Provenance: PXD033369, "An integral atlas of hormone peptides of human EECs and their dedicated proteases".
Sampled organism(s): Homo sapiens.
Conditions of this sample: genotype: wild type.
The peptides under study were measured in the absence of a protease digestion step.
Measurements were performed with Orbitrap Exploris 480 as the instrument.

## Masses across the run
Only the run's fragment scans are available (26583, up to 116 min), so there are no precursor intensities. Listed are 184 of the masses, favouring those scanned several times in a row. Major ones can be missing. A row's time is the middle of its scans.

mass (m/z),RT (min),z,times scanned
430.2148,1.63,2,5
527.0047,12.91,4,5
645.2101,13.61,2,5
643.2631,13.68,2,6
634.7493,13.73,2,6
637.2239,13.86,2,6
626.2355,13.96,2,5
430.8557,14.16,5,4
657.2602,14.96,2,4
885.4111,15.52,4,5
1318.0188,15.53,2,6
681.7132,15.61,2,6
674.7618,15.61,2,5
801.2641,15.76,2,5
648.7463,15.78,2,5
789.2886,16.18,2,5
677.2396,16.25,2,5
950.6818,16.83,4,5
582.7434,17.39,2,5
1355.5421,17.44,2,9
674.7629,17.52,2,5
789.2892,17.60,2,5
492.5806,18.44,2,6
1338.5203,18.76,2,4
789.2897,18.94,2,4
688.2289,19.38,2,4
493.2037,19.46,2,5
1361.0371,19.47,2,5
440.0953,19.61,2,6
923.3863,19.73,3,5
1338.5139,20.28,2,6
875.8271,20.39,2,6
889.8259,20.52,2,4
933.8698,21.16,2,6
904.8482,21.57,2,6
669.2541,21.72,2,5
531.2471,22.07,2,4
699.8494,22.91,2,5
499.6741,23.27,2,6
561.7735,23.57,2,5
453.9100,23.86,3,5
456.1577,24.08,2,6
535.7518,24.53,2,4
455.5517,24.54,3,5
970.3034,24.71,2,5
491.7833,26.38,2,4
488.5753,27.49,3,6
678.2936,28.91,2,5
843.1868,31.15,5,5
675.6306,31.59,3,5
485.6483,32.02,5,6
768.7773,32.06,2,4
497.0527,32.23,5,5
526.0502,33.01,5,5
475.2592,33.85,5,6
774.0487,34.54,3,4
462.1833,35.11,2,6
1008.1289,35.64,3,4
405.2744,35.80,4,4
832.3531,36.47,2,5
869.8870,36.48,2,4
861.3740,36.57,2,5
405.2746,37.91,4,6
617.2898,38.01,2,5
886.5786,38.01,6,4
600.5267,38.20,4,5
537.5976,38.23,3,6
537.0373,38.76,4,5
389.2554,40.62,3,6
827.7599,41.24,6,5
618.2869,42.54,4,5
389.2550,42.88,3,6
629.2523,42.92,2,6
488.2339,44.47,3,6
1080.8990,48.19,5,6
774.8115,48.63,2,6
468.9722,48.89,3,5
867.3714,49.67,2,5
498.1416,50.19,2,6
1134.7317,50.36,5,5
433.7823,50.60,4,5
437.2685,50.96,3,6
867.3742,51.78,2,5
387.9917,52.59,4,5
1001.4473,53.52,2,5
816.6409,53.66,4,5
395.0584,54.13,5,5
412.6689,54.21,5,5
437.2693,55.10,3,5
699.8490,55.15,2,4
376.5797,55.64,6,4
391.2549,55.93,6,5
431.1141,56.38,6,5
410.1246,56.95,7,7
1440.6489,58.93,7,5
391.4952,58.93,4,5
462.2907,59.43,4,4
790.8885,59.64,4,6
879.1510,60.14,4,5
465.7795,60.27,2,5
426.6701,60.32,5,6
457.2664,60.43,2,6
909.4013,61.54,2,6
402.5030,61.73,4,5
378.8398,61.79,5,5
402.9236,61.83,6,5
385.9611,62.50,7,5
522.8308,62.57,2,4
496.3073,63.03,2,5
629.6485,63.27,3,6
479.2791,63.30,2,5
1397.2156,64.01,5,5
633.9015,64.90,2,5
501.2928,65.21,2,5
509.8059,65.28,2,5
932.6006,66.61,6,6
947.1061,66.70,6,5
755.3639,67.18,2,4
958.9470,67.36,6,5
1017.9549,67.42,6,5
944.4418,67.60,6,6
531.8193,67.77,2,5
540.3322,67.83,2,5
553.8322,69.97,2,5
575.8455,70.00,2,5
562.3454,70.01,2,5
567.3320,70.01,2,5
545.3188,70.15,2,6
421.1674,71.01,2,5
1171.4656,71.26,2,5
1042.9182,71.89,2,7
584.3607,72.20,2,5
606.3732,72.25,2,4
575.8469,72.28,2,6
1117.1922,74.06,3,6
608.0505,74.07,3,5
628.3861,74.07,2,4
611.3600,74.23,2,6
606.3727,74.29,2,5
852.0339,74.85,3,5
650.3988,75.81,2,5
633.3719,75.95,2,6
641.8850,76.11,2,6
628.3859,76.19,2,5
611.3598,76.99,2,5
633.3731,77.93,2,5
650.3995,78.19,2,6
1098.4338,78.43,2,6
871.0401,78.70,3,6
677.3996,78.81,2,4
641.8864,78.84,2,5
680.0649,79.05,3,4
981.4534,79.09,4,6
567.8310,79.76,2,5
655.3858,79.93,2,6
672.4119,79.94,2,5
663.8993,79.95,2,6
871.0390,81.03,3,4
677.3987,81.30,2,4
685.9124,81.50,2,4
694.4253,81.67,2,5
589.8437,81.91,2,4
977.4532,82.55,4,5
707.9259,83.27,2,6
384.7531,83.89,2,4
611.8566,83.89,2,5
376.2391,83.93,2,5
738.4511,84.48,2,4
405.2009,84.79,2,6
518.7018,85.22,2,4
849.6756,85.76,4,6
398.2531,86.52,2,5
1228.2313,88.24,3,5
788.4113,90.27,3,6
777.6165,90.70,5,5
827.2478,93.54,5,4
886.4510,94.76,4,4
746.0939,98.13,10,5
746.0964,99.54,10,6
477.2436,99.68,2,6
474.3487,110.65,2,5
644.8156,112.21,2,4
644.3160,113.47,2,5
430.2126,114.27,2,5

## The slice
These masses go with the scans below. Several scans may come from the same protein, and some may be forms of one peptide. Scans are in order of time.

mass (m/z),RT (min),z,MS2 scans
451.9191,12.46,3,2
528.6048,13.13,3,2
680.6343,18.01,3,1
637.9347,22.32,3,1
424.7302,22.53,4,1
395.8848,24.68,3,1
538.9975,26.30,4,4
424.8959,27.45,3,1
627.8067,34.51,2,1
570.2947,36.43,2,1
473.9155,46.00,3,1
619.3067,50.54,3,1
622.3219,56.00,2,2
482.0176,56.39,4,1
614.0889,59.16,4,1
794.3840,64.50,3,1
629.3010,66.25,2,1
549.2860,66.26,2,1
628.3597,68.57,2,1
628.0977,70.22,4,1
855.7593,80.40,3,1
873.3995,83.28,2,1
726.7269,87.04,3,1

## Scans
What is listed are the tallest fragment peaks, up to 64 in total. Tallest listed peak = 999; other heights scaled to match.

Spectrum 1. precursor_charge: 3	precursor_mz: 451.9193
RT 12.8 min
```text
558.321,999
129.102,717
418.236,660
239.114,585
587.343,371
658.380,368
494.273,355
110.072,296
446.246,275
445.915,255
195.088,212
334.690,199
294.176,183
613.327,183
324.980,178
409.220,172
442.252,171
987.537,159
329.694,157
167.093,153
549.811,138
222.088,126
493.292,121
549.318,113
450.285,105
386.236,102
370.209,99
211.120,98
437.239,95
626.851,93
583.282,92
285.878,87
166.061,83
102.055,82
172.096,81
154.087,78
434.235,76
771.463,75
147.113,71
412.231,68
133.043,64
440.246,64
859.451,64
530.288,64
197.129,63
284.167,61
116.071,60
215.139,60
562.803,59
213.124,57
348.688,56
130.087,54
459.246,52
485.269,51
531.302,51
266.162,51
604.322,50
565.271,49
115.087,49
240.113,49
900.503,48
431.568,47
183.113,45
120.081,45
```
Putative IDs: {"THKSEIAHRFK": 0.99}
Source protein: Albumin (ALB, P02769, Bos taurus), a common contaminant
Marked peaks: imm. E at 102.055; imm. H at 110.072; imm. F at 120.081; y1-H2O at 129.102; y1-NH3 at 130.087; y1 at 147.113; a2 at 211.120; b2 at 239.114; int(HK) at 266.162; y5++ at 329.694; b6++ at 348.688; y6++ at 386.236; y10+++ at 418.236; prec-H2O+++ at 445.915; prec-NH3+++ at 446.246; y3 at 450.285; y8-H2O++ at 485.269; y8++ at 494.273; y9-H2O++ at 549.318; y9-NH3++ at 549.811; y9++ at 558.321; b5-H2O at 565.271; b5 at 583.282; y4 at 587.343; b10++ at 604.322; y10++ at 626.851; y5 at 658.380; y6 at 771.463; y7 at 900.503; y8 at 987.537

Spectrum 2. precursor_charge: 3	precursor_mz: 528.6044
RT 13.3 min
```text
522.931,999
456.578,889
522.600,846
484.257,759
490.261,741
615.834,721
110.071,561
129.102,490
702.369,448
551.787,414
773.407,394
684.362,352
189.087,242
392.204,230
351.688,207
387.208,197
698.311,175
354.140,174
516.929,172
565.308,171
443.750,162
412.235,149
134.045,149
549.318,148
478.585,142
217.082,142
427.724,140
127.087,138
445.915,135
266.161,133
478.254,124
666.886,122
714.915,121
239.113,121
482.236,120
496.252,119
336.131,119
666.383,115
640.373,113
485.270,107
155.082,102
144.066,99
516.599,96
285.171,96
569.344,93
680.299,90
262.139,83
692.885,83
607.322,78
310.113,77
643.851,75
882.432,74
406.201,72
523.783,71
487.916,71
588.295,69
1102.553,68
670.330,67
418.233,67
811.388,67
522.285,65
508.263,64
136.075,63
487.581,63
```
Putative IDs: {"DTHKSEIAHRFKD": 0.99}
Source protein: Albumin (ALB, P02769, Bos taurus), a common contaminant
Marked peaks: imm. H at 110.071; y1 at 134.045; a2 at 189.087; b2 at 217.082; int(TH) at 239.113; y2 at 262.139; int(HK) at 266.161; b3-H2O at 336.131; y5++ at 351.688; b3 at 354.140; y6++ at 387.208; b7++ at 406.201; y7++ at 443.750; y11+++ at 456.578; b4 at 482.236; y12+++ at 490.261; y8++ at 508.263; prec-H2O+++ at 522.600; prec-NH3+++ at 522.931; y9++ at 551.787; y4 at 565.308; b10++ at 588.295; y10-NH3++ at 607.322; y10++ at 615.834; b6-H2O at 680.299; y11++ at 684.362; b6 at 698.311; y5 at 702.369; y6 at 773.407; b7 at 811.388; b8 at 882.432; y9 at 1102.553

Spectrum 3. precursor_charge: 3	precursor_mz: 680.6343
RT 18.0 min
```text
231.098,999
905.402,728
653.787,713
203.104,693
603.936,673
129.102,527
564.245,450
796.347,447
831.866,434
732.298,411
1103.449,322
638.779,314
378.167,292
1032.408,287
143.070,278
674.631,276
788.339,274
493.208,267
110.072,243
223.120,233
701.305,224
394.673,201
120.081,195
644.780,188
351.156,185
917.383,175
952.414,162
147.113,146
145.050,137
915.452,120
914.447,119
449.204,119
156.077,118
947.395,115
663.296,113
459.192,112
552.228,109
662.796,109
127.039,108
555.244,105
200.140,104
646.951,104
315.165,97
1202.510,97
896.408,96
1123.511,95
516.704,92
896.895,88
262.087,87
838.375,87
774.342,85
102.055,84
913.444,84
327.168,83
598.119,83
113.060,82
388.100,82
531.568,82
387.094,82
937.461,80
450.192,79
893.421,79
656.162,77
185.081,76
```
Putative IDs: {"TEFAKTC(+57.02)VADESHAGC(+57.02)EK": 0.99}
Source protein: Albumin (ALB, P02769, Bos taurus), a common contaminant
Marked peaks: imm. E at 102.055; imm. H at 110.072; imm. F at 120.081; y1-H2O at 129.102; y1 at 147.113; int(AK) at 200.140; a2 at 203.104; b2 at 231.098; int(TC(+57.02)) at 262.087; y6++ at 351.156; b3 at 378.167; y7++ at 394.673; b4 at 449.204; y8-H2O++ at 450.192; y8++ at 459.192; y4 at 493.208; y9++ at 516.704; y10++ at 552.228; y5 at 564.245; y16+++ at 603.936; y17+++ at 646.951; prec-H2O+++ at 674.631; y6 at 701.305; y13++ at 732.298; b14++ at 774.342; y7 at 788.339; y14++ at 796.347; y15++ at 831.866; b7 at 838.375; y16-NH3++ at 896.895; y16++ at 905.402; y8 at 917.383; b17++ at 947.395; y9 at 1032.408; y10 at 1103.449; b10 at 1123.511; y11 at 1202.510

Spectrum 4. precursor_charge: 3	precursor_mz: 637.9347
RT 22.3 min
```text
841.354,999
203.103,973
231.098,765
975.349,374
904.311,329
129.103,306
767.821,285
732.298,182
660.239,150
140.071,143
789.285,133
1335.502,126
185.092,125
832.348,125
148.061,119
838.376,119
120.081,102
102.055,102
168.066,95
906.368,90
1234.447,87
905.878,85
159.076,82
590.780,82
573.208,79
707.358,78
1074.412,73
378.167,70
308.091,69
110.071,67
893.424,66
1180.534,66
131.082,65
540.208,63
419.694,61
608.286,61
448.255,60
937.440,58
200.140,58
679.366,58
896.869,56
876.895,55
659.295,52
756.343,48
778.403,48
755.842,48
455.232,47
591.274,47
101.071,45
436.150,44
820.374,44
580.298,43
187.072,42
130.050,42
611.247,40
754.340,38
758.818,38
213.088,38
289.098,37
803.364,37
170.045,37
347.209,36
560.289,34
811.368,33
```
Against scan 3, the neutral mass is about 128.10 Da lighter. Recurring here: that scan's b2, b3 and b7. Moved by the same mass: scan 3's y5 to 436.150 (y4 here), y6 to 573.208 (y5 here), y7 to 660.239 (y6 here), y8 to 789.285 (y7 here), y9 to 904.311 (y8 here).
Putative IDs: {"TEFAKTC(+57.02)VADESHAGC(+57.02)E": 0.99}
Source protein: Albumin (ALB, P02769, Bos taurus), a common contaminant
Marked peaks: imm. E at 102.055; imm. H at 110.071; imm. F at 120.081; y1-H2O at 130.050; y1 at 148.061; int(AD-CO) at 159.076; int(AD) at 187.072; int(AK) at 200.140; a2 at 203.103; b2-H2O at 213.088; b2 at 231.098; int(AGC(+57.02)) at 289.098; y2 at 308.091; int(FAK) at 347.209; b3 at 378.167; b7++ at 419.694; y4 at 436.150; int(FAKT) at 448.255; y5 at 573.208; y6 at 660.239; y13++ at 732.298; y14-H2O++ at 758.818; y14++ at 767.821; y7 at 789.285; b7-H2O at 820.374; y15-H2O++ at 832.348; b7 at 838.376; y15++ at 841.354; y16-H2O++ at 896.869; y8 at 904.311; y16++ at 905.878; b8 at 937.440; y9 at 975.349; y10 at 1074.412; y11 at 1234.447; y12 at 1335.502

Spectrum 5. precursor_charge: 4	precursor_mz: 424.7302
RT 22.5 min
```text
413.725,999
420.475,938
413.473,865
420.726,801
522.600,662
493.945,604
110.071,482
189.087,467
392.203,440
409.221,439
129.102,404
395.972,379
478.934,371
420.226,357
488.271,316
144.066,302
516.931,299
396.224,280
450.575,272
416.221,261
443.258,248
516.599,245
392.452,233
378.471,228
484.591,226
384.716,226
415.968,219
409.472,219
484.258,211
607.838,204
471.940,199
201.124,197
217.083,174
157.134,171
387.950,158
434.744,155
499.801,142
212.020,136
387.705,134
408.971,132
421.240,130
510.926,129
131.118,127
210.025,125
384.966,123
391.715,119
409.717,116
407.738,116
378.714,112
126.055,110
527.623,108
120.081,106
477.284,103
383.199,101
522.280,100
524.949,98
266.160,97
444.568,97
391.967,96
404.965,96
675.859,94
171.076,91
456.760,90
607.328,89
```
Against scan 2, this peptide measures about 112.10 Da heavier. Shared peaks include that scan's b2. Moved by the same mass, divided by the ion's charge: that scan's y5++ to 407.738 (y6++ here), y6++ to 443.258 (y7++ here), y7++ to 499.801 (y8++ here), y9++ to 607.838 (y10++ here), y11+++ to 493.945 (y12+++ here).
Putative IDs: {"DTHKSEIAHRFKDL-(-0.98)": 0.99}
Source protein: Albumin (ALB, P02769, Bos taurus), a common contaminant
Marked peaks: imm. H at 110.071; imm. F at 120.081; y1 at 131.118; a2 at 189.087; b2 at 217.083; y13++++ at 395.972; y13++++ isotope at 396.224; y6++ at 407.738; prec-H2O++++ at 420.226; prec-NH3++++ at 420.475; prec-NH3++++ isotope at 420.726; y7-NH3++ at 434.744; y7++ at 443.258; b12+++ at 484.258; b12+++ isotope at 484.591; y12+++ at 493.945; y8++ at 499.801; b13+++ at 522.600; y13+++ at 527.623; y10++ at 607.838

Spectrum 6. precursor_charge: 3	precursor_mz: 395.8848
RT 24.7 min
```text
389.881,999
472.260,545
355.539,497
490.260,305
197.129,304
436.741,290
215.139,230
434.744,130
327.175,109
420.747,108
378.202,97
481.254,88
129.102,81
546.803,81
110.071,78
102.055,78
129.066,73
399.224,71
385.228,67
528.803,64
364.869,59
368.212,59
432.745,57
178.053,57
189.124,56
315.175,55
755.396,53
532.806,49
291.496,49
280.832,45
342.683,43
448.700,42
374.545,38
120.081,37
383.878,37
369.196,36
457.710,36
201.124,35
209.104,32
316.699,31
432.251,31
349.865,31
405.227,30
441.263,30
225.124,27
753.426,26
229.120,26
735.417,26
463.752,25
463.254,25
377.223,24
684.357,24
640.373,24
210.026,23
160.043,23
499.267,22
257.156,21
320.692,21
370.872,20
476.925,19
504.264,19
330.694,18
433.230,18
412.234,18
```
Putative IDs: {"EIAHRFKDLG": 0.99}
Source protein: Albumin (ALB, P02769, Bos taurus), a common contaminant
Marked peaks: a1 at 102.055; imm. H at 110.071; imm. F at 120.081; y2 at 189.124; int(DL-CO) at 201.124; int(AH) at 209.104; a2 at 215.139; b2-H2O at 225.124; int(DL) at 229.120; y7+++ at 291.496; y8+++ at 315.175; y6++ at 368.212; b6-NH3++ at 369.196; prec-H2O+++ at 389.881; y4 at 432.251; b7-H2O++ at 432.745; y7++ at 436.741; y8-H2O++ at 463.254; y8-NH3++ at 463.752; y8++ at 472.260; b8-H2O++ at 490.260; b8++ at 499.267; y9++ at 528.803; b9-H2O++ at 546.803; y6 at 735.417

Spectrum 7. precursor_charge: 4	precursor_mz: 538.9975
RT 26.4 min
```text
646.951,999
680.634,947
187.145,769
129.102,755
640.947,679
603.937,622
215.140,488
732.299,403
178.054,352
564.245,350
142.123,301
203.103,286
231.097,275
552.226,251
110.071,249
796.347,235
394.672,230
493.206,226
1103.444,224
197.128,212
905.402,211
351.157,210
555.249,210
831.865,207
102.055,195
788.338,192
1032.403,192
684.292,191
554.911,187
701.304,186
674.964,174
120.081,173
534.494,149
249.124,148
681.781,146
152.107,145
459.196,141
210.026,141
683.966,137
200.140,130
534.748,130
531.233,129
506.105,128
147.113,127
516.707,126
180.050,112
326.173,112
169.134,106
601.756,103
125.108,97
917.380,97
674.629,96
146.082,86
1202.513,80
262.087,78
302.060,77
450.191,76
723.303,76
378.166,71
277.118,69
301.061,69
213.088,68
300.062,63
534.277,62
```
Compared with scan 3, the neutral mass is about 113.08 Da heavier. Shared peaks include that scan's y10++, y11, y13++, y14++, y15++, y16++, y16+++ and y17+++.
Putative IDs: {"LTEFAKTC(+57.02)VADESHAGC(+57.02)EK": 0.99}
Source protein: Albumin (ALB, P02769, Bos taurus), a common contaminant
Marked peaks: imm. E at 102.055; imm. H at 110.071; imm. F at 120.081; y1-H2O at 129.102; y1 at 147.113; a2 at 187.145; b2-H2O at 197.128; int(AK) at 200.140; int(TE-CO) at 203.103; int(TE-H2O) at 213.088; b2 at 215.140; int(TE) at 231.097; int(EF-CO) at 249.124; int(TC(+57.02)) at 262.087; int(EF) at 277.118; b3-H2O at 326.173; y6++ at 351.157; int(TEF) at 378.166; y7++ at 394.672; y8-H2O++ at 450.191; y8++ at 459.196; y4 at 493.206; y9++ at 516.707; y14+++ at 531.233; prec-H2O++++ at 534.494; prec-H2O++++ isotope at 534.748; y10++ at 552.226; y15+++ at 554.911; y15+++ isotope at 555.249; y5 at 564.245; y11++ at 601.756; y16+++ at 603.937; y17+++ at 646.951; y18+++ at 680.634; y12++ at 681.781; y6 at 701.304; y13++ at 732.299; y7 at 788.338; y14++ at 796.347; y15++ at 831.865; y16++ at 905.402; y8 at 917.380; y9 at 1032.403; y10 at 1103.444; y11 at 1202.513

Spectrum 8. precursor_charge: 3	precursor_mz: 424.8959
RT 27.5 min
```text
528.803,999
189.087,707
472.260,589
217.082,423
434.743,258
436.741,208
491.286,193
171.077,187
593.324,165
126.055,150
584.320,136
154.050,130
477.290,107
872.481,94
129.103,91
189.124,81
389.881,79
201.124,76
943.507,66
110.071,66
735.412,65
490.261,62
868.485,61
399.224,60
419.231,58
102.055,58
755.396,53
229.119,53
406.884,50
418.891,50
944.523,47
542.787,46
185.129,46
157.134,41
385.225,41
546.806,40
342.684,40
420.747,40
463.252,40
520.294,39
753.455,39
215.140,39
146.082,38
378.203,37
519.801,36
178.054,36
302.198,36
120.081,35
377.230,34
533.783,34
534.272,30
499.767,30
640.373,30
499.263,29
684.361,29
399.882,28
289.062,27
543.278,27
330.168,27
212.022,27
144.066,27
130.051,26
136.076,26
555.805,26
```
Compared with scan 6, the neutral mass is about 87.03 Da heavier. Recurring here: scan 6's y2, y6, y7++, y8++ and y9++. Moved by the same mass, divided by the ion's charge: scan 6's b8++ to 542.787 (b9++ here).
Putative IDs: {"SEIAHRFKDLG": 0.99}
Source protein: Albumin (ALB, P02769, Bos taurus), a common contaminant
Marked peaks: imm. E at 102.055; imm. H at 110.071; imm. F at 120.081; int(IA-CO) at 157.134; int(IA) at 185.129; a2 at 189.087; y2 at 189.124; int(DL-CO) at 201.124; b2 at 217.082; int(DL) at 229.119; b3 at 330.168; prec-H2O+++ at 418.891; y7++ at 436.741; y8-H2O++ at 463.252; y8++ at 472.260; y9-H2O++ at 519.801; y9-NH3++ at 520.294; y9++ at 528.803; b9-NH3++ at 534.272; b9++ at 542.787; y10-H2O++ at 584.320; y10++ at 593.324; y6 at 735.412; y7 at 872.481; y8 at 943.507

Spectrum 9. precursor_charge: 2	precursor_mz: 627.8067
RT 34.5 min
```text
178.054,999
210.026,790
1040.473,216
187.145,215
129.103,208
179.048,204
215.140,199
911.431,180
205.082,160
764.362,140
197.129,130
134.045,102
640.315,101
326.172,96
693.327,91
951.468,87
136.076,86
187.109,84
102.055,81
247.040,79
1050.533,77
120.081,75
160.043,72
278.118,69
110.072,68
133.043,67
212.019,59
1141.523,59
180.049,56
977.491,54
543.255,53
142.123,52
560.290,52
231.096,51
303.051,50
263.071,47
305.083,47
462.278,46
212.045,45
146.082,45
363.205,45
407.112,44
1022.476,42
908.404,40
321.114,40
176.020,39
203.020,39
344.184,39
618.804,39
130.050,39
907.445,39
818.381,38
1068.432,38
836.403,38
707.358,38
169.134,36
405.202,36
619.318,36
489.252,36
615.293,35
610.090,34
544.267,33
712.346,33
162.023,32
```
Against scan 7, this peptide measures about 898.36 Da lighter. The peaks in common include that scan's b2. Shifted by that mass: that scan's y9 to 134.045 (y1 here), y10 to 205.082 (y2 here).
Putative IDs: {"LTEFAKTC(+57.02)VAD": 0.99}
Source protein: Albumin (ALB, P02769, Bos taurus), a common contaminant
Marked peaks: imm. E at 102.055; imm. F at 120.081; imm. C(cam) at 133.043; y1 at 134.045; a2 at 187.145; b2-H2O at 197.129; y2 at 205.082; b2 at 215.140; b3-H2O at 326.172; b3 at 344.184; int(KTC(+57.02)V) at 489.252; prec-H2O++ at 618.804; y6 at 693.327; y7 at 764.362; y8 at 911.431; b8 at 951.468; y9 at 1040.473; b9 at 1050.533; y10 at 1141.523

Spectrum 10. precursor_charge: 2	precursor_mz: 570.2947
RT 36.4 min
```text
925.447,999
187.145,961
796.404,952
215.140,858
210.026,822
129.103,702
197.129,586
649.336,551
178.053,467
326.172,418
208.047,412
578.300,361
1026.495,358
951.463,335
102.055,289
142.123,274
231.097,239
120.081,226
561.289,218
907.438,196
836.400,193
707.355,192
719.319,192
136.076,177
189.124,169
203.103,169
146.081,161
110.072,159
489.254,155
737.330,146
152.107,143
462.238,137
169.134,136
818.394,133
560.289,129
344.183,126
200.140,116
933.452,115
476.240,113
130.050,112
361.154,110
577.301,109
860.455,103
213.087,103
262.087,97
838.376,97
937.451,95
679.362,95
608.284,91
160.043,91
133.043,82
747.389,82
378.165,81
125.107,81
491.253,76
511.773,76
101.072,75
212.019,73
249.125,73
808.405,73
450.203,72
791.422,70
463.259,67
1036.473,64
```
Against scan 9, the neutral mass is about 115.02 Da lighter. Recurring here: scan 9's b2, b3 and b8. Shifted by that mass: scan 9's y6 to 578.300 (y5 here), y7 to 649.336 (y6 here), y8 to 796.404 (y7 here), y9 to 925.447 (y8 here), y10 to 1026.495 (y9 here).
Putative IDs: {"LTEFAKTC(+57.02)VA": 0.99}
Source protein: Albumin (ALB, P02769, Bos taurus), a common contaminant
Marked peaks: imm. E at 102.055; imm. F at 120.081; imm. C(cam) at 133.043; a2 at 187.145; y2 at 189.124; b2-H2O at 197.129; int(AK) at 200.140; int(TE-CO) at 203.103; int(TE-H2O) at 213.087; b2 at 215.140; int(TE) at 231.097; int(TC(+57.02)) at 262.087; b3-H2O at 326.172; b3 at 344.183; int(TC(+57.02)V) at 361.154; int(TEF) at 378.165; y4 at 450.203; a4 at 463.259; b8++ at 476.240; int(KTC(+57.02)V) at 489.254; b4 at 491.253; y5-H2O at 560.289; prec-H2O++ at 561.289; y5 at 578.300; y6 at 649.336; y7 at 796.404; y8-H2O at 907.438; y8 at 925.447; b8-H2O at 933.452; b8 at 951.463; y9 at 1026.495

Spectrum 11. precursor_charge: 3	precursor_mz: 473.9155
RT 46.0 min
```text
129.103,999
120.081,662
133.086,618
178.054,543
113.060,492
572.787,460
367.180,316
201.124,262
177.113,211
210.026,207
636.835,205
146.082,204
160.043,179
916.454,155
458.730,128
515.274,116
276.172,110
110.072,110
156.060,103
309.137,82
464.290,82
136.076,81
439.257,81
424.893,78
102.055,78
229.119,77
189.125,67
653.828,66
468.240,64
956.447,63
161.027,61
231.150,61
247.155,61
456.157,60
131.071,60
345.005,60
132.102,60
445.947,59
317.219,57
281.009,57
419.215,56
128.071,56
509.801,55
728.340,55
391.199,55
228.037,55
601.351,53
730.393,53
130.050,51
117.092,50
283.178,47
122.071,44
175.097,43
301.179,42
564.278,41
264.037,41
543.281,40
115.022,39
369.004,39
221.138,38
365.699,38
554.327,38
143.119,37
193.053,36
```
Putative IDs: {"FKDLGEEHFKGL": 0.99}
Source protein: Albumin (ALB, P02769, Bos taurus), a common contaminant
Marked peaks: imm. E at 102.055; imm. H at 110.072; imm. F at 120.081; y1 at 132.102; y2 at 189.125; b2 at 276.172; y5++ at 301.179; y3 at 317.219; y6++ at 365.699; b3 at 391.199; y11+++ at 424.893; y8++ at 458.730; y4 at 464.290; prec-NH3+++ at 468.240; y9++ at 515.274; y10-NH3++ at 564.278; y10++ at 572.787; y5 at 601.351; y11++ at 636.835; y6 at 730.393; y8 at 916.454; b8 at 956.447

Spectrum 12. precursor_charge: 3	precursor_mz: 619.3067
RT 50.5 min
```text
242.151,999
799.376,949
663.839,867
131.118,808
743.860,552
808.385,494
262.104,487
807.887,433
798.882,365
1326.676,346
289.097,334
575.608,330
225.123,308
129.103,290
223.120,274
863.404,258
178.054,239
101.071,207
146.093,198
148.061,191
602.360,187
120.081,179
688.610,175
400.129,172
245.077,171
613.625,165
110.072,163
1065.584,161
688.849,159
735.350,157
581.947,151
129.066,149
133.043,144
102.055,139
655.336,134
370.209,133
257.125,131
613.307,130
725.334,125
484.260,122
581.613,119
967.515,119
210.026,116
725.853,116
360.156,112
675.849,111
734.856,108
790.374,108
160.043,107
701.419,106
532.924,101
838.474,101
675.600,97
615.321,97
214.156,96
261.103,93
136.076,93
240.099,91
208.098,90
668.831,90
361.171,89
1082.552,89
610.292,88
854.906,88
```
Putative IDs: {"LQQC(+57.02)PFDEHVKLVNE": 0.90, "LQQC(+57.02)PFEDHVKLVNE": 0.05}
The evidence is split between these peptides.
Source protein: Albumin (ALB, P02769, Bos taurus), a common contaminant
Marked peaks under the best match: imm. Q at 101.071; imm. E at 102.055; imm. H at 110.072; imm. F at 120.081; imm. C(cam) at 133.043; y1 at 148.061; a2 at 214.156; b2-NH3 at 225.123; b2 at 242.151; y2-NH3 at 245.077; int(QQ) at 257.125; int(QC(+57.02)-CO) at 261.103; y2 at 262.104; int(QC(+57.02)) at 289.097; int(PFD) at 360.156; y3 at 361.171; b3 at 370.209; y8++ at 484.260; y14+++ at 581.613; y14+++ isotope at 581.947; y5 at 602.360; prec-H2O+++ at 613.307; prec-NH3+++ at 613.625; y10++ at 615.321; y11-NH3++ at 655.336; y11++ at 663.839; y6 at 701.419; y12-H2O++ at 734.856; y12-NH3++ at 735.350; y12++ at 743.860; y13-H2O++ at 798.882; y13-NH3++ at 799.376; y13++ at 807.887; y13++ isotope at 808.385; y7 at 838.474; y14-NH3++ at 863.404; y8 at 967.515; y9 at 1082.552; y11 at 1326.676

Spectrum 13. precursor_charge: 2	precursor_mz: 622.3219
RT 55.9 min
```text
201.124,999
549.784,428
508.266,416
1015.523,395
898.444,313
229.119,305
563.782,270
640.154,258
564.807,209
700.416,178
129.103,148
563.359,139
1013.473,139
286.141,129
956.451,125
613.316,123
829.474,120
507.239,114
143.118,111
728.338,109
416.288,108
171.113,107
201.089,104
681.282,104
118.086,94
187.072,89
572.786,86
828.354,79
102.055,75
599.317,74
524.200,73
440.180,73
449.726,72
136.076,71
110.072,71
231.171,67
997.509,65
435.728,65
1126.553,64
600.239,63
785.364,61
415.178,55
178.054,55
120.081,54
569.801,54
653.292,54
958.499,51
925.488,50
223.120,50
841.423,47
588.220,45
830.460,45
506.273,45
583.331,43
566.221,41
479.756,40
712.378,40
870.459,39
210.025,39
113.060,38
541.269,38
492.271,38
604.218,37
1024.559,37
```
Putative IDs: {"DLGEEHFKGLV": 0.99}
Source protein: Albumin (ALB, P02769, Bos taurus), a common contaminant
Marked peaks: imm. E at 102.055; imm. H at 110.072; y1 at 118.086; imm. F at 120.081; int(LG-CO) at 143.118; int(LG) at 171.113; int(GE) at 187.072; a2 at 201.124; b2 at 229.119; y2 at 231.171; b3 at 286.141; y4 at 416.288; y8++ at 479.756; b9++ at 507.239; y9++ at 508.266; y5 at 563.359; b10++ at 563.782; y10++ at 564.807; prec-H2O++ at 613.316; a6 at 653.292; b6 at 681.282; y6 at 700.416; b7 at 828.354; b8 at 956.451; y8 at 958.499; y9-H2O at 997.509; b9 at 1013.473; y9 at 1015.523; b10 at 1126.553

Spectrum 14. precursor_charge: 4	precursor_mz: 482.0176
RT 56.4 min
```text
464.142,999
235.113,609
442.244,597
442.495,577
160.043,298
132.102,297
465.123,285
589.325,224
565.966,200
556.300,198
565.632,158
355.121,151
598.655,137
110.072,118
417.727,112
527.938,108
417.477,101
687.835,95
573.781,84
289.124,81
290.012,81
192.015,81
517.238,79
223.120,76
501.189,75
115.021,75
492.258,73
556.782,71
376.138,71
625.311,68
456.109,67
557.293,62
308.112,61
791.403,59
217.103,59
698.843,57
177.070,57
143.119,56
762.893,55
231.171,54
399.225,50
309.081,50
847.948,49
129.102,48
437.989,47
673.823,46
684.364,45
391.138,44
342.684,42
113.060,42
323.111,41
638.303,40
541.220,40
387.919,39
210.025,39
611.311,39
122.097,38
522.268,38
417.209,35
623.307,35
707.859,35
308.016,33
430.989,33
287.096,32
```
Putative IDs: {"HRFKDLGEEHFKGLVL": 0.99}
Source protein: Albumin (ALB, P02769, Bos taurus), a common contaminant
Marked peaks: imm. H at 110.072; y1 at 132.102; y2 at 231.171; b5++ at 342.684; b6++ at 399.225; b10+++ at 417.209; b8++ at 492.258; b13+++ at 527.938; y10-NH3++ at 556.300; b9++ at 556.782; b14+++ at 565.632; b14+++ isotope at 565.966; b15+++ at 598.655; b10++ at 625.311; b5 at 684.364; b11++ at 698.843; b12++ at 762.893; b13++ at 791.403; b14++ at 847.948

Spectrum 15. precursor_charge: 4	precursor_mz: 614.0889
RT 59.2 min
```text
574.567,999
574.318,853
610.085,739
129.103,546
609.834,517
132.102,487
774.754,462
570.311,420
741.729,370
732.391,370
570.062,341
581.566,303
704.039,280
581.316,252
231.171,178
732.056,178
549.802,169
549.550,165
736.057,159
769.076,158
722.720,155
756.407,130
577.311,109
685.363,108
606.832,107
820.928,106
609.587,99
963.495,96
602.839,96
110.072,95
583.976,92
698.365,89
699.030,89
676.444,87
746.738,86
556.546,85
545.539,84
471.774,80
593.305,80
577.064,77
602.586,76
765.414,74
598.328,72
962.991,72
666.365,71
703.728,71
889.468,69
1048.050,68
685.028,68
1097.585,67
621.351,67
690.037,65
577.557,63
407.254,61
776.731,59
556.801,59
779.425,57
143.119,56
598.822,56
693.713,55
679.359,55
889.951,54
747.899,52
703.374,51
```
Against scan 14, this peptide measures about 528.29 Da heavier. Recurring here: scan 14's y1 and y2. Moved by the same mass, divided by the ion's charge: scan 14's b5++ to 606.832 (b10++ here), b8++ to 756.407 (b13++ here), b9++ to 820.928 (b14++ here), b10++ to 889.468 (b15++ here), b10+++ to 593.305 (b15+++ here).
Putative IDs: {"KSEIAHRFKDLGEEHFKGLVL": 0.99}
Source protein: Albumin (ALB, P02769, Bos taurus), a common contaminant
Marked peaks: imm. H at 110.072; y1 at 132.102; y2 at 231.171; y7++ at 407.254; y8++ at 471.774; b15+++ at 593.305; b10++ at 606.832; prec-H2O++++ at 609.587; prec-NH3++++ at 609.834; prec-NH3++++ isotope at 610.085; y11++ at 621.351; b6 at 666.365; y6 at 676.444; b17+++ at 685.028; b17+++ isotope at 685.363; y18+++ at 703.728; b18+++ at 704.039; b19+++ at 741.729; y19+++ at 746.738; b13-NH3++ at 747.899; b13++ at 756.407; b20+++ at 774.754; b14++ at 820.928; b15++ at 889.468; b16++ at 962.991; b16++ isotope at 963.495

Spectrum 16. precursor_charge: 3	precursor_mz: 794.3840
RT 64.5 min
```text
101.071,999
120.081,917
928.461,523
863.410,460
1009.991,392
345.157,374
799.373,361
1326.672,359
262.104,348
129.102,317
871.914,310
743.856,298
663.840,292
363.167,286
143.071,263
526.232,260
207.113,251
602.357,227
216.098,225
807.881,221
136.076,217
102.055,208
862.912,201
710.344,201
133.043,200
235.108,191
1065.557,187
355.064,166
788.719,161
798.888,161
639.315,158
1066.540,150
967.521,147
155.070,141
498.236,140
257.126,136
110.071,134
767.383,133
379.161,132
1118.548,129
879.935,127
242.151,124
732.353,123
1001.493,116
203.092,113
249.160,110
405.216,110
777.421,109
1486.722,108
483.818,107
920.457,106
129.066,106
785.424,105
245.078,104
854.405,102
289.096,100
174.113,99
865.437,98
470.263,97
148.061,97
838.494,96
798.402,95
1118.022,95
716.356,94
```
Relative to scan 12, the neutral mass is about 525.23 Da heavier. Recurring here: scan 12's y1, y2, y5, y8, y11, y11++, y12++ and y13++. Shifted by that mass: scan 12's b2 to 767.383 (b6 here).
Putative IDs: {"FSQYLQQC(+57.02)PFDEHVKLVNE": 0.99}
Source protein: Albumin (ALB, P02769, Bos taurus), a common contaminant
Marked peaks: imm. Q at 101.071; imm. E at 102.055; imm. H at 110.071; imm. F at 120.081; imm. C(cam) at 133.043; imm. Y at 136.076; y1 at 148.061; a2 at 207.113; int(SQ) at 216.098; b2 at 235.108; int(LQ) at 242.151; y2-NH3 at 245.078; int(QQ) at 257.126; y2 at 262.104; int(QC(+57.02)) at 289.096; b3-H2O at 345.157; b3 at 363.167; int(SQY) at 379.161; int(QYL) at 405.216; a4 at 498.236; b4 at 526.232; y5 at 602.357; b5 at 639.315; y11++ at 663.840; y12++ at 743.856; b6 at 767.383; y13-H2O++ at 798.888; y13-NH3++ at 799.373; y13++ at 807.881; y14-H2O++ at 862.912; y14-NH3++ at 863.410; y14++ at 871.914; y15++ at 928.461; y8 at 967.521; y16++ at 1009.991; y11 at 1326.672; y12 at 1486.722

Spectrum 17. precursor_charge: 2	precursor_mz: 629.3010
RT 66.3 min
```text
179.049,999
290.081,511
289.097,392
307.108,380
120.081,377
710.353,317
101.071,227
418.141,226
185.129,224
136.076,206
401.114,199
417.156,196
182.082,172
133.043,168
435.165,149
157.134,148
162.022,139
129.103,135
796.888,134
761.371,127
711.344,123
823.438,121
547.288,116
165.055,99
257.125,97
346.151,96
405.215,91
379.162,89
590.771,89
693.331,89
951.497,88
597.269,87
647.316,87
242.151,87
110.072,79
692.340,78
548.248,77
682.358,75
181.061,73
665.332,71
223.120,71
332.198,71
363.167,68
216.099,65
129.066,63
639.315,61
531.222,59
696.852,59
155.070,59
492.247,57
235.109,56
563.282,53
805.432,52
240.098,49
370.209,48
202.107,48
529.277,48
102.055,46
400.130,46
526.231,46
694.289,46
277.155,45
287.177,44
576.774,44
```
Putative IDs: {"IAFSQYLQQC(+57.02)": 0.99}
Source protein: Albumin (ALB, P02769, Bos taurus), a common contaminant
Marked peaks: imm. Q at 101.071; imm. F at 120.081; imm. C(cam) at 133.043; imm. Y at 136.076; a2 at 157.134; y1 at 179.049; b2 at 185.129; int(SQ) at 216.099; int(FS) at 235.109; int(LQ) at 242.151; int(QQ) at 257.125; int(YL) at 277.155; y2-H2O at 289.097; y2-NH3 at 290.081; y2 at 307.108; b3 at 332.198; int(FSQ) at 363.167; int(LQQ) at 370.209; int(SQY) at 379.162; int(QYL) at 405.215; y3-H2O at 417.156; y3-NH3 at 418.141; y3 at 435.165; int(SQYL) at 492.247; int(FSQY) at 526.231; b5-H2O at 529.277; y4-NH3 at 531.222; b5 at 547.288; y4 at 548.248; a6 at 682.358; b6-H2O at 692.340; b6-NH3 at 693.331; y5-NH3 at 694.289; b6 at 710.353; b7-H2O at 805.432; b7 at 823.438; b8 at 951.497

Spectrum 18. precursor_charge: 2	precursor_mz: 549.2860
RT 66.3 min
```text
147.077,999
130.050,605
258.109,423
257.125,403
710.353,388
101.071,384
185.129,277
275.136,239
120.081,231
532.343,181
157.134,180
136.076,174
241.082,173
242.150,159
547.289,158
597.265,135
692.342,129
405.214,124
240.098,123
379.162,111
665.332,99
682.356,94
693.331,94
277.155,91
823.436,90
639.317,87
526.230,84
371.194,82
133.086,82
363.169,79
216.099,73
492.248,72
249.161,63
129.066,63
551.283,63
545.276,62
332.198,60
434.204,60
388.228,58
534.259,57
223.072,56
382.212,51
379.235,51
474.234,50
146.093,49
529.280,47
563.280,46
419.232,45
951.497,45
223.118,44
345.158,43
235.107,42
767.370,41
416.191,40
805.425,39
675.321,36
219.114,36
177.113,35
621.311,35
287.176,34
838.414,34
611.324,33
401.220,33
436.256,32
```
Against scan 17, this peptide measures about 160.03 Da lighter. Shared peaks include that scan's b2, b3, b5, b6, b7 and b8. Shifted by that mass: that scan's y2 to 147.077 (y1 here), y3 to 275.136 (y2 here).
Putative IDs: {"IAFSQYLQQ": 0.99}
Source protein: Albumin (ALB, P02769, Bos taurus), a common contaminant
Marked peaks: imm. Q at 101.071; imm. F at 120.081; y1-H2O at 129.066; y1-NH3 at 130.050; imm. Y at 136.076; y1 at 147.077; a2 at 157.134; b2 at 185.129; int(SQ) at 216.099; int(AF) at 219.114; int(FS) at 235.107; int(LQ) at 242.150; int(YL-CO) at 249.161; y2-H2O at 257.125; y2-NH3 at 258.109; y2 at 275.136; int(YL) at 277.155; b3 at 332.198; int(FSQ-H2O) at 345.158; int(FSQ) at 363.169; y3-NH3 at 371.194; int(SQY) at 379.162; b4-H2O at 401.220; int(QYL) at 405.214; b4 at 419.232; int(AFSQ) at 434.204; int(SQYL) at 492.248; int(FSQY) at 526.230; b5-H2O at 529.280; y4-NH3 at 534.259; b5 at 547.289; y4 at 551.283; a6 at 682.356; b6-H2O at 692.342; b6-NH3 at 693.331; b6 at 710.353; b7-H2O at 805.425; b7 at 823.436; b8 at 951.497

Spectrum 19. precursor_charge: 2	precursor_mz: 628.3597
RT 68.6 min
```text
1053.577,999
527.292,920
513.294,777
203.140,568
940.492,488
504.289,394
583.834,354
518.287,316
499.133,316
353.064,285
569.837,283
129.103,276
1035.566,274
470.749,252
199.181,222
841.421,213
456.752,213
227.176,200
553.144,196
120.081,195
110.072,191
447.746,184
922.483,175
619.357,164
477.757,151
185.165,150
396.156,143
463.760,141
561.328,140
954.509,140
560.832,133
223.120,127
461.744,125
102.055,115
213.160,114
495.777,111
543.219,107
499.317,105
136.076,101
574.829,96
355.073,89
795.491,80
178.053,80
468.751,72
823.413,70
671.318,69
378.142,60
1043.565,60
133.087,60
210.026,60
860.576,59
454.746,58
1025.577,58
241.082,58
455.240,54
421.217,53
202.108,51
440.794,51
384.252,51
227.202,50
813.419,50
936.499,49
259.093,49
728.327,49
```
Putative IDs: {"EEHFKGLVLIA": 0.99}
Source protein: Albumin (ALB, P02769, Bos taurus), a common contaminant
Marked peaks: a1 at 102.055; imm. H at 110.072; imm. F at 120.081; int(LV-CO) at 185.165; int(LI-CO) at 199.181; y2 at 203.140; int(LV) at 213.160; int(LI) at 227.176; b2-H2O at 241.082; b2 at 259.093; b3-H2O at 378.142; b3 at 396.156; b7++ at 421.217; b8-H2O++ at 461.744; b8++ at 470.749; y9++ at 499.317; b9-H2O++ at 518.287; b9++ at 527.292; b4 at 543.219; b10-H2O++ at 574.829; b10++ at 583.834; prec-H2O++ at 619.357; b5 at 671.318; b7-H2O at 823.413; b7 at 841.421; b8-H2O at 922.483; b8 at 940.492; a9 at 1025.577; b9-H2O at 1035.566; b9 at 1053.577

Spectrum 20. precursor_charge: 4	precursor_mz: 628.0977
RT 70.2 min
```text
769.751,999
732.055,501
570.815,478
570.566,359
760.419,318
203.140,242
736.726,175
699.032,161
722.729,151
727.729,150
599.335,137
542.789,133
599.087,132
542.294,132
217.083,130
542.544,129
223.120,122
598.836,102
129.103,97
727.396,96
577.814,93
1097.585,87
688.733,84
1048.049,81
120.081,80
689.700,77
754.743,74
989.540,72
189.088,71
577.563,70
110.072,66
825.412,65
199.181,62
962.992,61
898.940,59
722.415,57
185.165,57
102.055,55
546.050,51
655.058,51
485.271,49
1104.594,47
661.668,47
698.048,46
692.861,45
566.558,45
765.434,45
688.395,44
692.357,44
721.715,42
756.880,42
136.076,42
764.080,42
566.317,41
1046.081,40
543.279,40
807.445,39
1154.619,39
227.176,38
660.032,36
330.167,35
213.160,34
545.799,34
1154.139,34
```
Relative to scan 8, this peptide measures about 1236.70 Da heavier. The peaks in common include scan 8's b2, b3 and b9++.
Putative IDs: {"SEIAHRFKDLGEEHFKGLVLIA": 0.99}
Source protein: Albumin (ALB, P02769, Bos taurus), a common contaminant
Marked peaks: imm. E at 102.055; imm. H at 110.072; imm. F at 120.081; int(LV-CO) at 185.165; a2 at 189.088; int(LI-CO) at 199.181; y2 at 203.140; int(LV) at 213.160; b2 at 217.083; int(LI) at 227.176; b3 at 330.167; b8++ at 485.271; b9++ at 542.789; b12++ at 692.357; b12++ isotope at 692.861; b18+++ at 699.032; b19+++ at 732.055; b13++ at 756.880; b20+++ at 769.751; b21+++ at 807.445; b14++ at 825.412; b15++ at 898.940; b16++ at 962.992; y18-H2O++ at 1046.081; b18++ at 1048.049; b19++ at 1097.585

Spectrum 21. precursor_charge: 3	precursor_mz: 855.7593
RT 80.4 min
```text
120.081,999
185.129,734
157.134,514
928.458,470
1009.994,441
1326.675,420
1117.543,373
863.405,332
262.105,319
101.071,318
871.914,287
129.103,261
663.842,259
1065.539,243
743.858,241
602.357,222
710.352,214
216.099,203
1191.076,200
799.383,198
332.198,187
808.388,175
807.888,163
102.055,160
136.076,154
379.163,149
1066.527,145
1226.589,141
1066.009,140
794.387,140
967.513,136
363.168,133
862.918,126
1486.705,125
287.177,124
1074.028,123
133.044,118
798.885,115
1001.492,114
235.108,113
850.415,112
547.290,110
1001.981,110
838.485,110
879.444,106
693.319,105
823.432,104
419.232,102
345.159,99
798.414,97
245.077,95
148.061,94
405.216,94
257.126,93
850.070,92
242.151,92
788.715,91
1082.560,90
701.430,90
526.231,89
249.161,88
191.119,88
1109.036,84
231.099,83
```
Compared with scan 16, the neutral mass is about 184.13 Da heavier. The peaks in common include that scan's y11, y11++, y12, y12++, y13++, y14++, y15++ and y16++. Shifted by that mass: scan 16's b2 to 419.232 (b4 here), b3 to 547.290 (b5 here), b4 to 710.352 (b6 here), b5 to 823.432 (b7 here).
Putative IDs: {"IAFSQYLQQC(+57.02)PFDEHVKLVNE": 0.99}
Source protein: Albumin (ALB, P02769, Bos taurus), a common contaminant
Marked peaks: imm. Q at 101.071; imm. E at 102.055; imm. F at 120.081; imm. C(cam) at 133.044; imm. Y at 136.076; y1 at 148.061; a2 at 157.134; b2 at 185.129; int(SQ) at 216.099; int(FS) at 235.108; int(LQ) at 242.151; y2-NH3 at 245.077; int(QQ) at 257.126; y2 at 262.105; b3 at 332.198; int(FSQ-H2O) at 345.159; int(FSQ) at 363.168; int(SQY) at 379.163; int(QYL) at 405.216; b4 at 419.232; int(FSQY) at 526.231; b5 at 547.290; y5 at 602.357; y11++ at 663.842; b6-NH3 at 693.319; y6 at 701.430; b6 at 710.352; y12++ at 743.858; y19+++ at 794.387; y13-H2O++ at 798.885; y13-NH3++ at 799.383; y13++ at 807.888; y13++ isotope at 808.388; b7 at 823.432; y7 at 838.485; y14-H2O++ at 862.918; y14-NH3++ at 863.405; y14++ at 871.914; y15++ at 928.458; y8 at 967.513; y16++ at 1009.994; y9-NH3 at 1065.539; y17++ at 1074.028; y9 at 1082.560; y18-NH3++ at 1109.036; y18++ at 1117.543; y19++ at 1191.076; y20++ at 1226.589; y11 at 1326.675; y12 at 1486.705

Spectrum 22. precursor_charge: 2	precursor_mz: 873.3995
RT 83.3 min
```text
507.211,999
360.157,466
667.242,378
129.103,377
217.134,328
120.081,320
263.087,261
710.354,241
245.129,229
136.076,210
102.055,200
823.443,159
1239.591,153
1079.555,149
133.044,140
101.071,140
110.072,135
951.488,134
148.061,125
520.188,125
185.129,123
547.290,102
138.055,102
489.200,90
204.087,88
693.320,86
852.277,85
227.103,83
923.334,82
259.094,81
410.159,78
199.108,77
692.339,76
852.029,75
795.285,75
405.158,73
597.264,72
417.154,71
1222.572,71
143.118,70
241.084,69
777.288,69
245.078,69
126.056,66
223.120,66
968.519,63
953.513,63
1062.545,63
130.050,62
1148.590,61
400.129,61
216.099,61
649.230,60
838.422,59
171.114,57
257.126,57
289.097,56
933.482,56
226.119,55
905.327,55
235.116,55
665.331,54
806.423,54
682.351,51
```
Against scan 17, the neutral mass is about 488.20 Da heavier. The peaks in common include that scan's b2, b5, b6, b7 and b8. Moved by the same mass: scan 17's y1 to 667.242 (y5 here).
Putative IDs: {"IAFSQYLQQC(+57.02)PFDE": 0.99}
Source protein: Albumin (ALB, P02769, Bos taurus), a common contaminant
Marked peaks: imm. Q at 101.071; imm. E at 102.055; imm. F at 120.081; y1-H2O at 130.050; imm. C(cam) at 133.044; imm. Y at 136.076; y1 at 148.061; b2 at 185.129; int(SQ) at 216.099; int(PF-CO) at 217.134; y2-H2O at 245.078; int(PF) at 245.129; int(QQ) at 257.126; y2 at 263.087; int(QC(+57.02)) at 289.097; int(PFD) at 360.157; int(C(+57.02)PF) at 405.158; y3 at 410.159; int(QQC(+57.02)) at 417.154; y4-H2O at 489.200; y4 at 507.211; int(C(+57.02)PFD) at 520.188; b5 at 547.290; y5-H2O at 649.230; y5 at 667.242; b6-H2O at 692.339; b6-NH3 at 693.320; b6 at 710.354; y6-H2O at 777.288; b7-NH3 at 806.423; b7 at 823.443; b8-H2O at 933.482; b8 at 951.488; b9-NH3 at 1062.545; b9 at 1079.555; b10-NH3 at 1222.572; b10 at 1239.591

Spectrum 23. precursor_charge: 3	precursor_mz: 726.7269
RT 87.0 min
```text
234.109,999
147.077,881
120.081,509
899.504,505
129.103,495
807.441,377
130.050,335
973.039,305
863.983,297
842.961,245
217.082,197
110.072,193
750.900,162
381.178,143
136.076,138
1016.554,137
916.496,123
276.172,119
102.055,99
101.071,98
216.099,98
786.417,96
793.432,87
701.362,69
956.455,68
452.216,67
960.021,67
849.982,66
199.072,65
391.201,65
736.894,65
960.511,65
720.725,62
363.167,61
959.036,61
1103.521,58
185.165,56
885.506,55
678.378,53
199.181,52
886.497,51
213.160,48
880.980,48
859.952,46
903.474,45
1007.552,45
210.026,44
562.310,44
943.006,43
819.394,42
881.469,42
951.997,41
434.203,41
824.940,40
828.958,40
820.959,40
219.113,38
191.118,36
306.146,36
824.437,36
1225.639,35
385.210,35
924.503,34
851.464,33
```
Relative to scan 11, the neutral mass is about 758.43 Da heavier. Shared peaks include scan 11's b2, b3 and b8. Moved by the same mass, divided by the ion's charge: scan 11's y10++ to 951.997 (y17++ here).
Putative IDs: {"FKDLGEEHFKGLVLIAFSQ": 0.99}
Source protein: Albumin (ALB, P02769, Bos taurus), a common contaminant
Marked peaks: imm. Q at 101.071; imm. E at 102.055; imm. H at 110.072; imm. F at 120.081; y1-NH3 at 130.050; y1 at 147.077; int(LV-CO) at 185.165; int(AF-CO) at 191.118; int(LV) at 213.160; y2-H2O at 216.099; y2-NH3 at 217.082; int(AF) at 219.113; y2 at 234.109; b2 at 276.172; int(AFS) at 306.146; y3-H2O at 363.167; y3 at 381.178; b3 at 391.201; y4-H2O at 434.203; y4 at 452.216; y6 at 678.378; b12++ at 701.362; prec-H2O+++ at 720.725; b13++ at 750.900; b14++ at 807.441; b7 at 819.394; b15++ at 863.983; b16++ at 899.504; y17-H2O++ at 943.006; y17++ at 951.997; b8 at 956.455; b17++ at 973.039; b18-H2O++ at 1007.552; b18++ at 1016.554; b9 at 1103.521

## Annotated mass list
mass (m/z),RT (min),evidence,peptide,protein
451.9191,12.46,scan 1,THKSEIAHRFK,"ALB of Bos taurus, a contaminant"
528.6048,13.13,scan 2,DTHKSEIAHRFKD,"ALB of Bos taurus, a contaminant"
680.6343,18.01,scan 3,TEFAKTC(+57.02)VADESHAGC(+57.02)EK,"ALB of Bos taurus, a contaminant"
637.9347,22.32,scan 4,TEFAKTC(+57.02)VADESHAGC(+57.02)E,"ALB of Bos taurus, a contaminant"
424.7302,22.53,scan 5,DTHKSEIAHRFKDL-(-0.98),"ALB of Bos taurus, a contaminant"
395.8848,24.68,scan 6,EIAHRFKDLG,"ALB of Bos taurus, a contaminant"
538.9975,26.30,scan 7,LTEFAKTC(+57.02)VADESHAGC(+57.02)EK,"ALB of Bos taurus, a contaminant"
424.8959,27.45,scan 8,SEIAHRFKDLG,"ALB of Bos taurus, a contaminant"
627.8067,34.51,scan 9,LTEFAKTC(+57.02)VAD,"ALB of Bos taurus, a contaminant"
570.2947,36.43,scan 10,LTEFAKTC(+57.02)VA,"ALB of Bos taurus, a contaminant"
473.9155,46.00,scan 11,FKDLGEEHFKGL,"ALB of Bos taurus, a contaminant"
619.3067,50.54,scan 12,LQQC(+57.02)PFDEHVKLVNE,"ALB of Bos taurus, a contaminant"
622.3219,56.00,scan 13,DLGEEHFKGLV,"ALB of Bos taurus, a contaminant"
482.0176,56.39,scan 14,HRFKDLGEEHFKGLVL,"ALB of Bos taurus, a contaminant"
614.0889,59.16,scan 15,KSEIAHRFKDLGEEHFKGLVL,"ALB of Bos taurus, a contaminant"
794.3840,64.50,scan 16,FSQYLQQC(+57.02)PFDEHVKLVNE,"ALB of Bos taurus, a contaminant"
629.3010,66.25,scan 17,IAFSQYLQQC(+57.02),"ALB of Bos taurus, a contaminant"
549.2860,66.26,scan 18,IAFSQYLQQ,"ALB of Bos taurus, a contaminant"
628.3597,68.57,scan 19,EEHFKGLVLIA,"ALB of Bos taurus, a contaminant"
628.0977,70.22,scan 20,SEIAHRFKDLGEEHFKGLVLIA,"ALB of Bos taurus, a contaminant"
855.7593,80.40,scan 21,IAFSQYLQQC(+57.02)PFDEHVKLVNE,"ALB of Bos taurus, a contaminant"
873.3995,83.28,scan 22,IAFSQYLQQC(+57.02)PFDE,"ALB of Bos taurus, a contaminant"
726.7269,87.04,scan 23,FKDLGEEHFKGLVLIAFSQ,"ALB of Bos taurus, a contaminant"

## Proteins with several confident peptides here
- Scans 1, 2, 3, 4, 5, 6, 7, 8, 9, 10, 11, 12, 13, 14, 15, 16, 17, 18, 19, 20, 21, 22 and 23: 23 peptides of Albumin (ALB, P02769, Bos taurus), a common contaminant. These scans cover residues 25-88 of its 607 residues.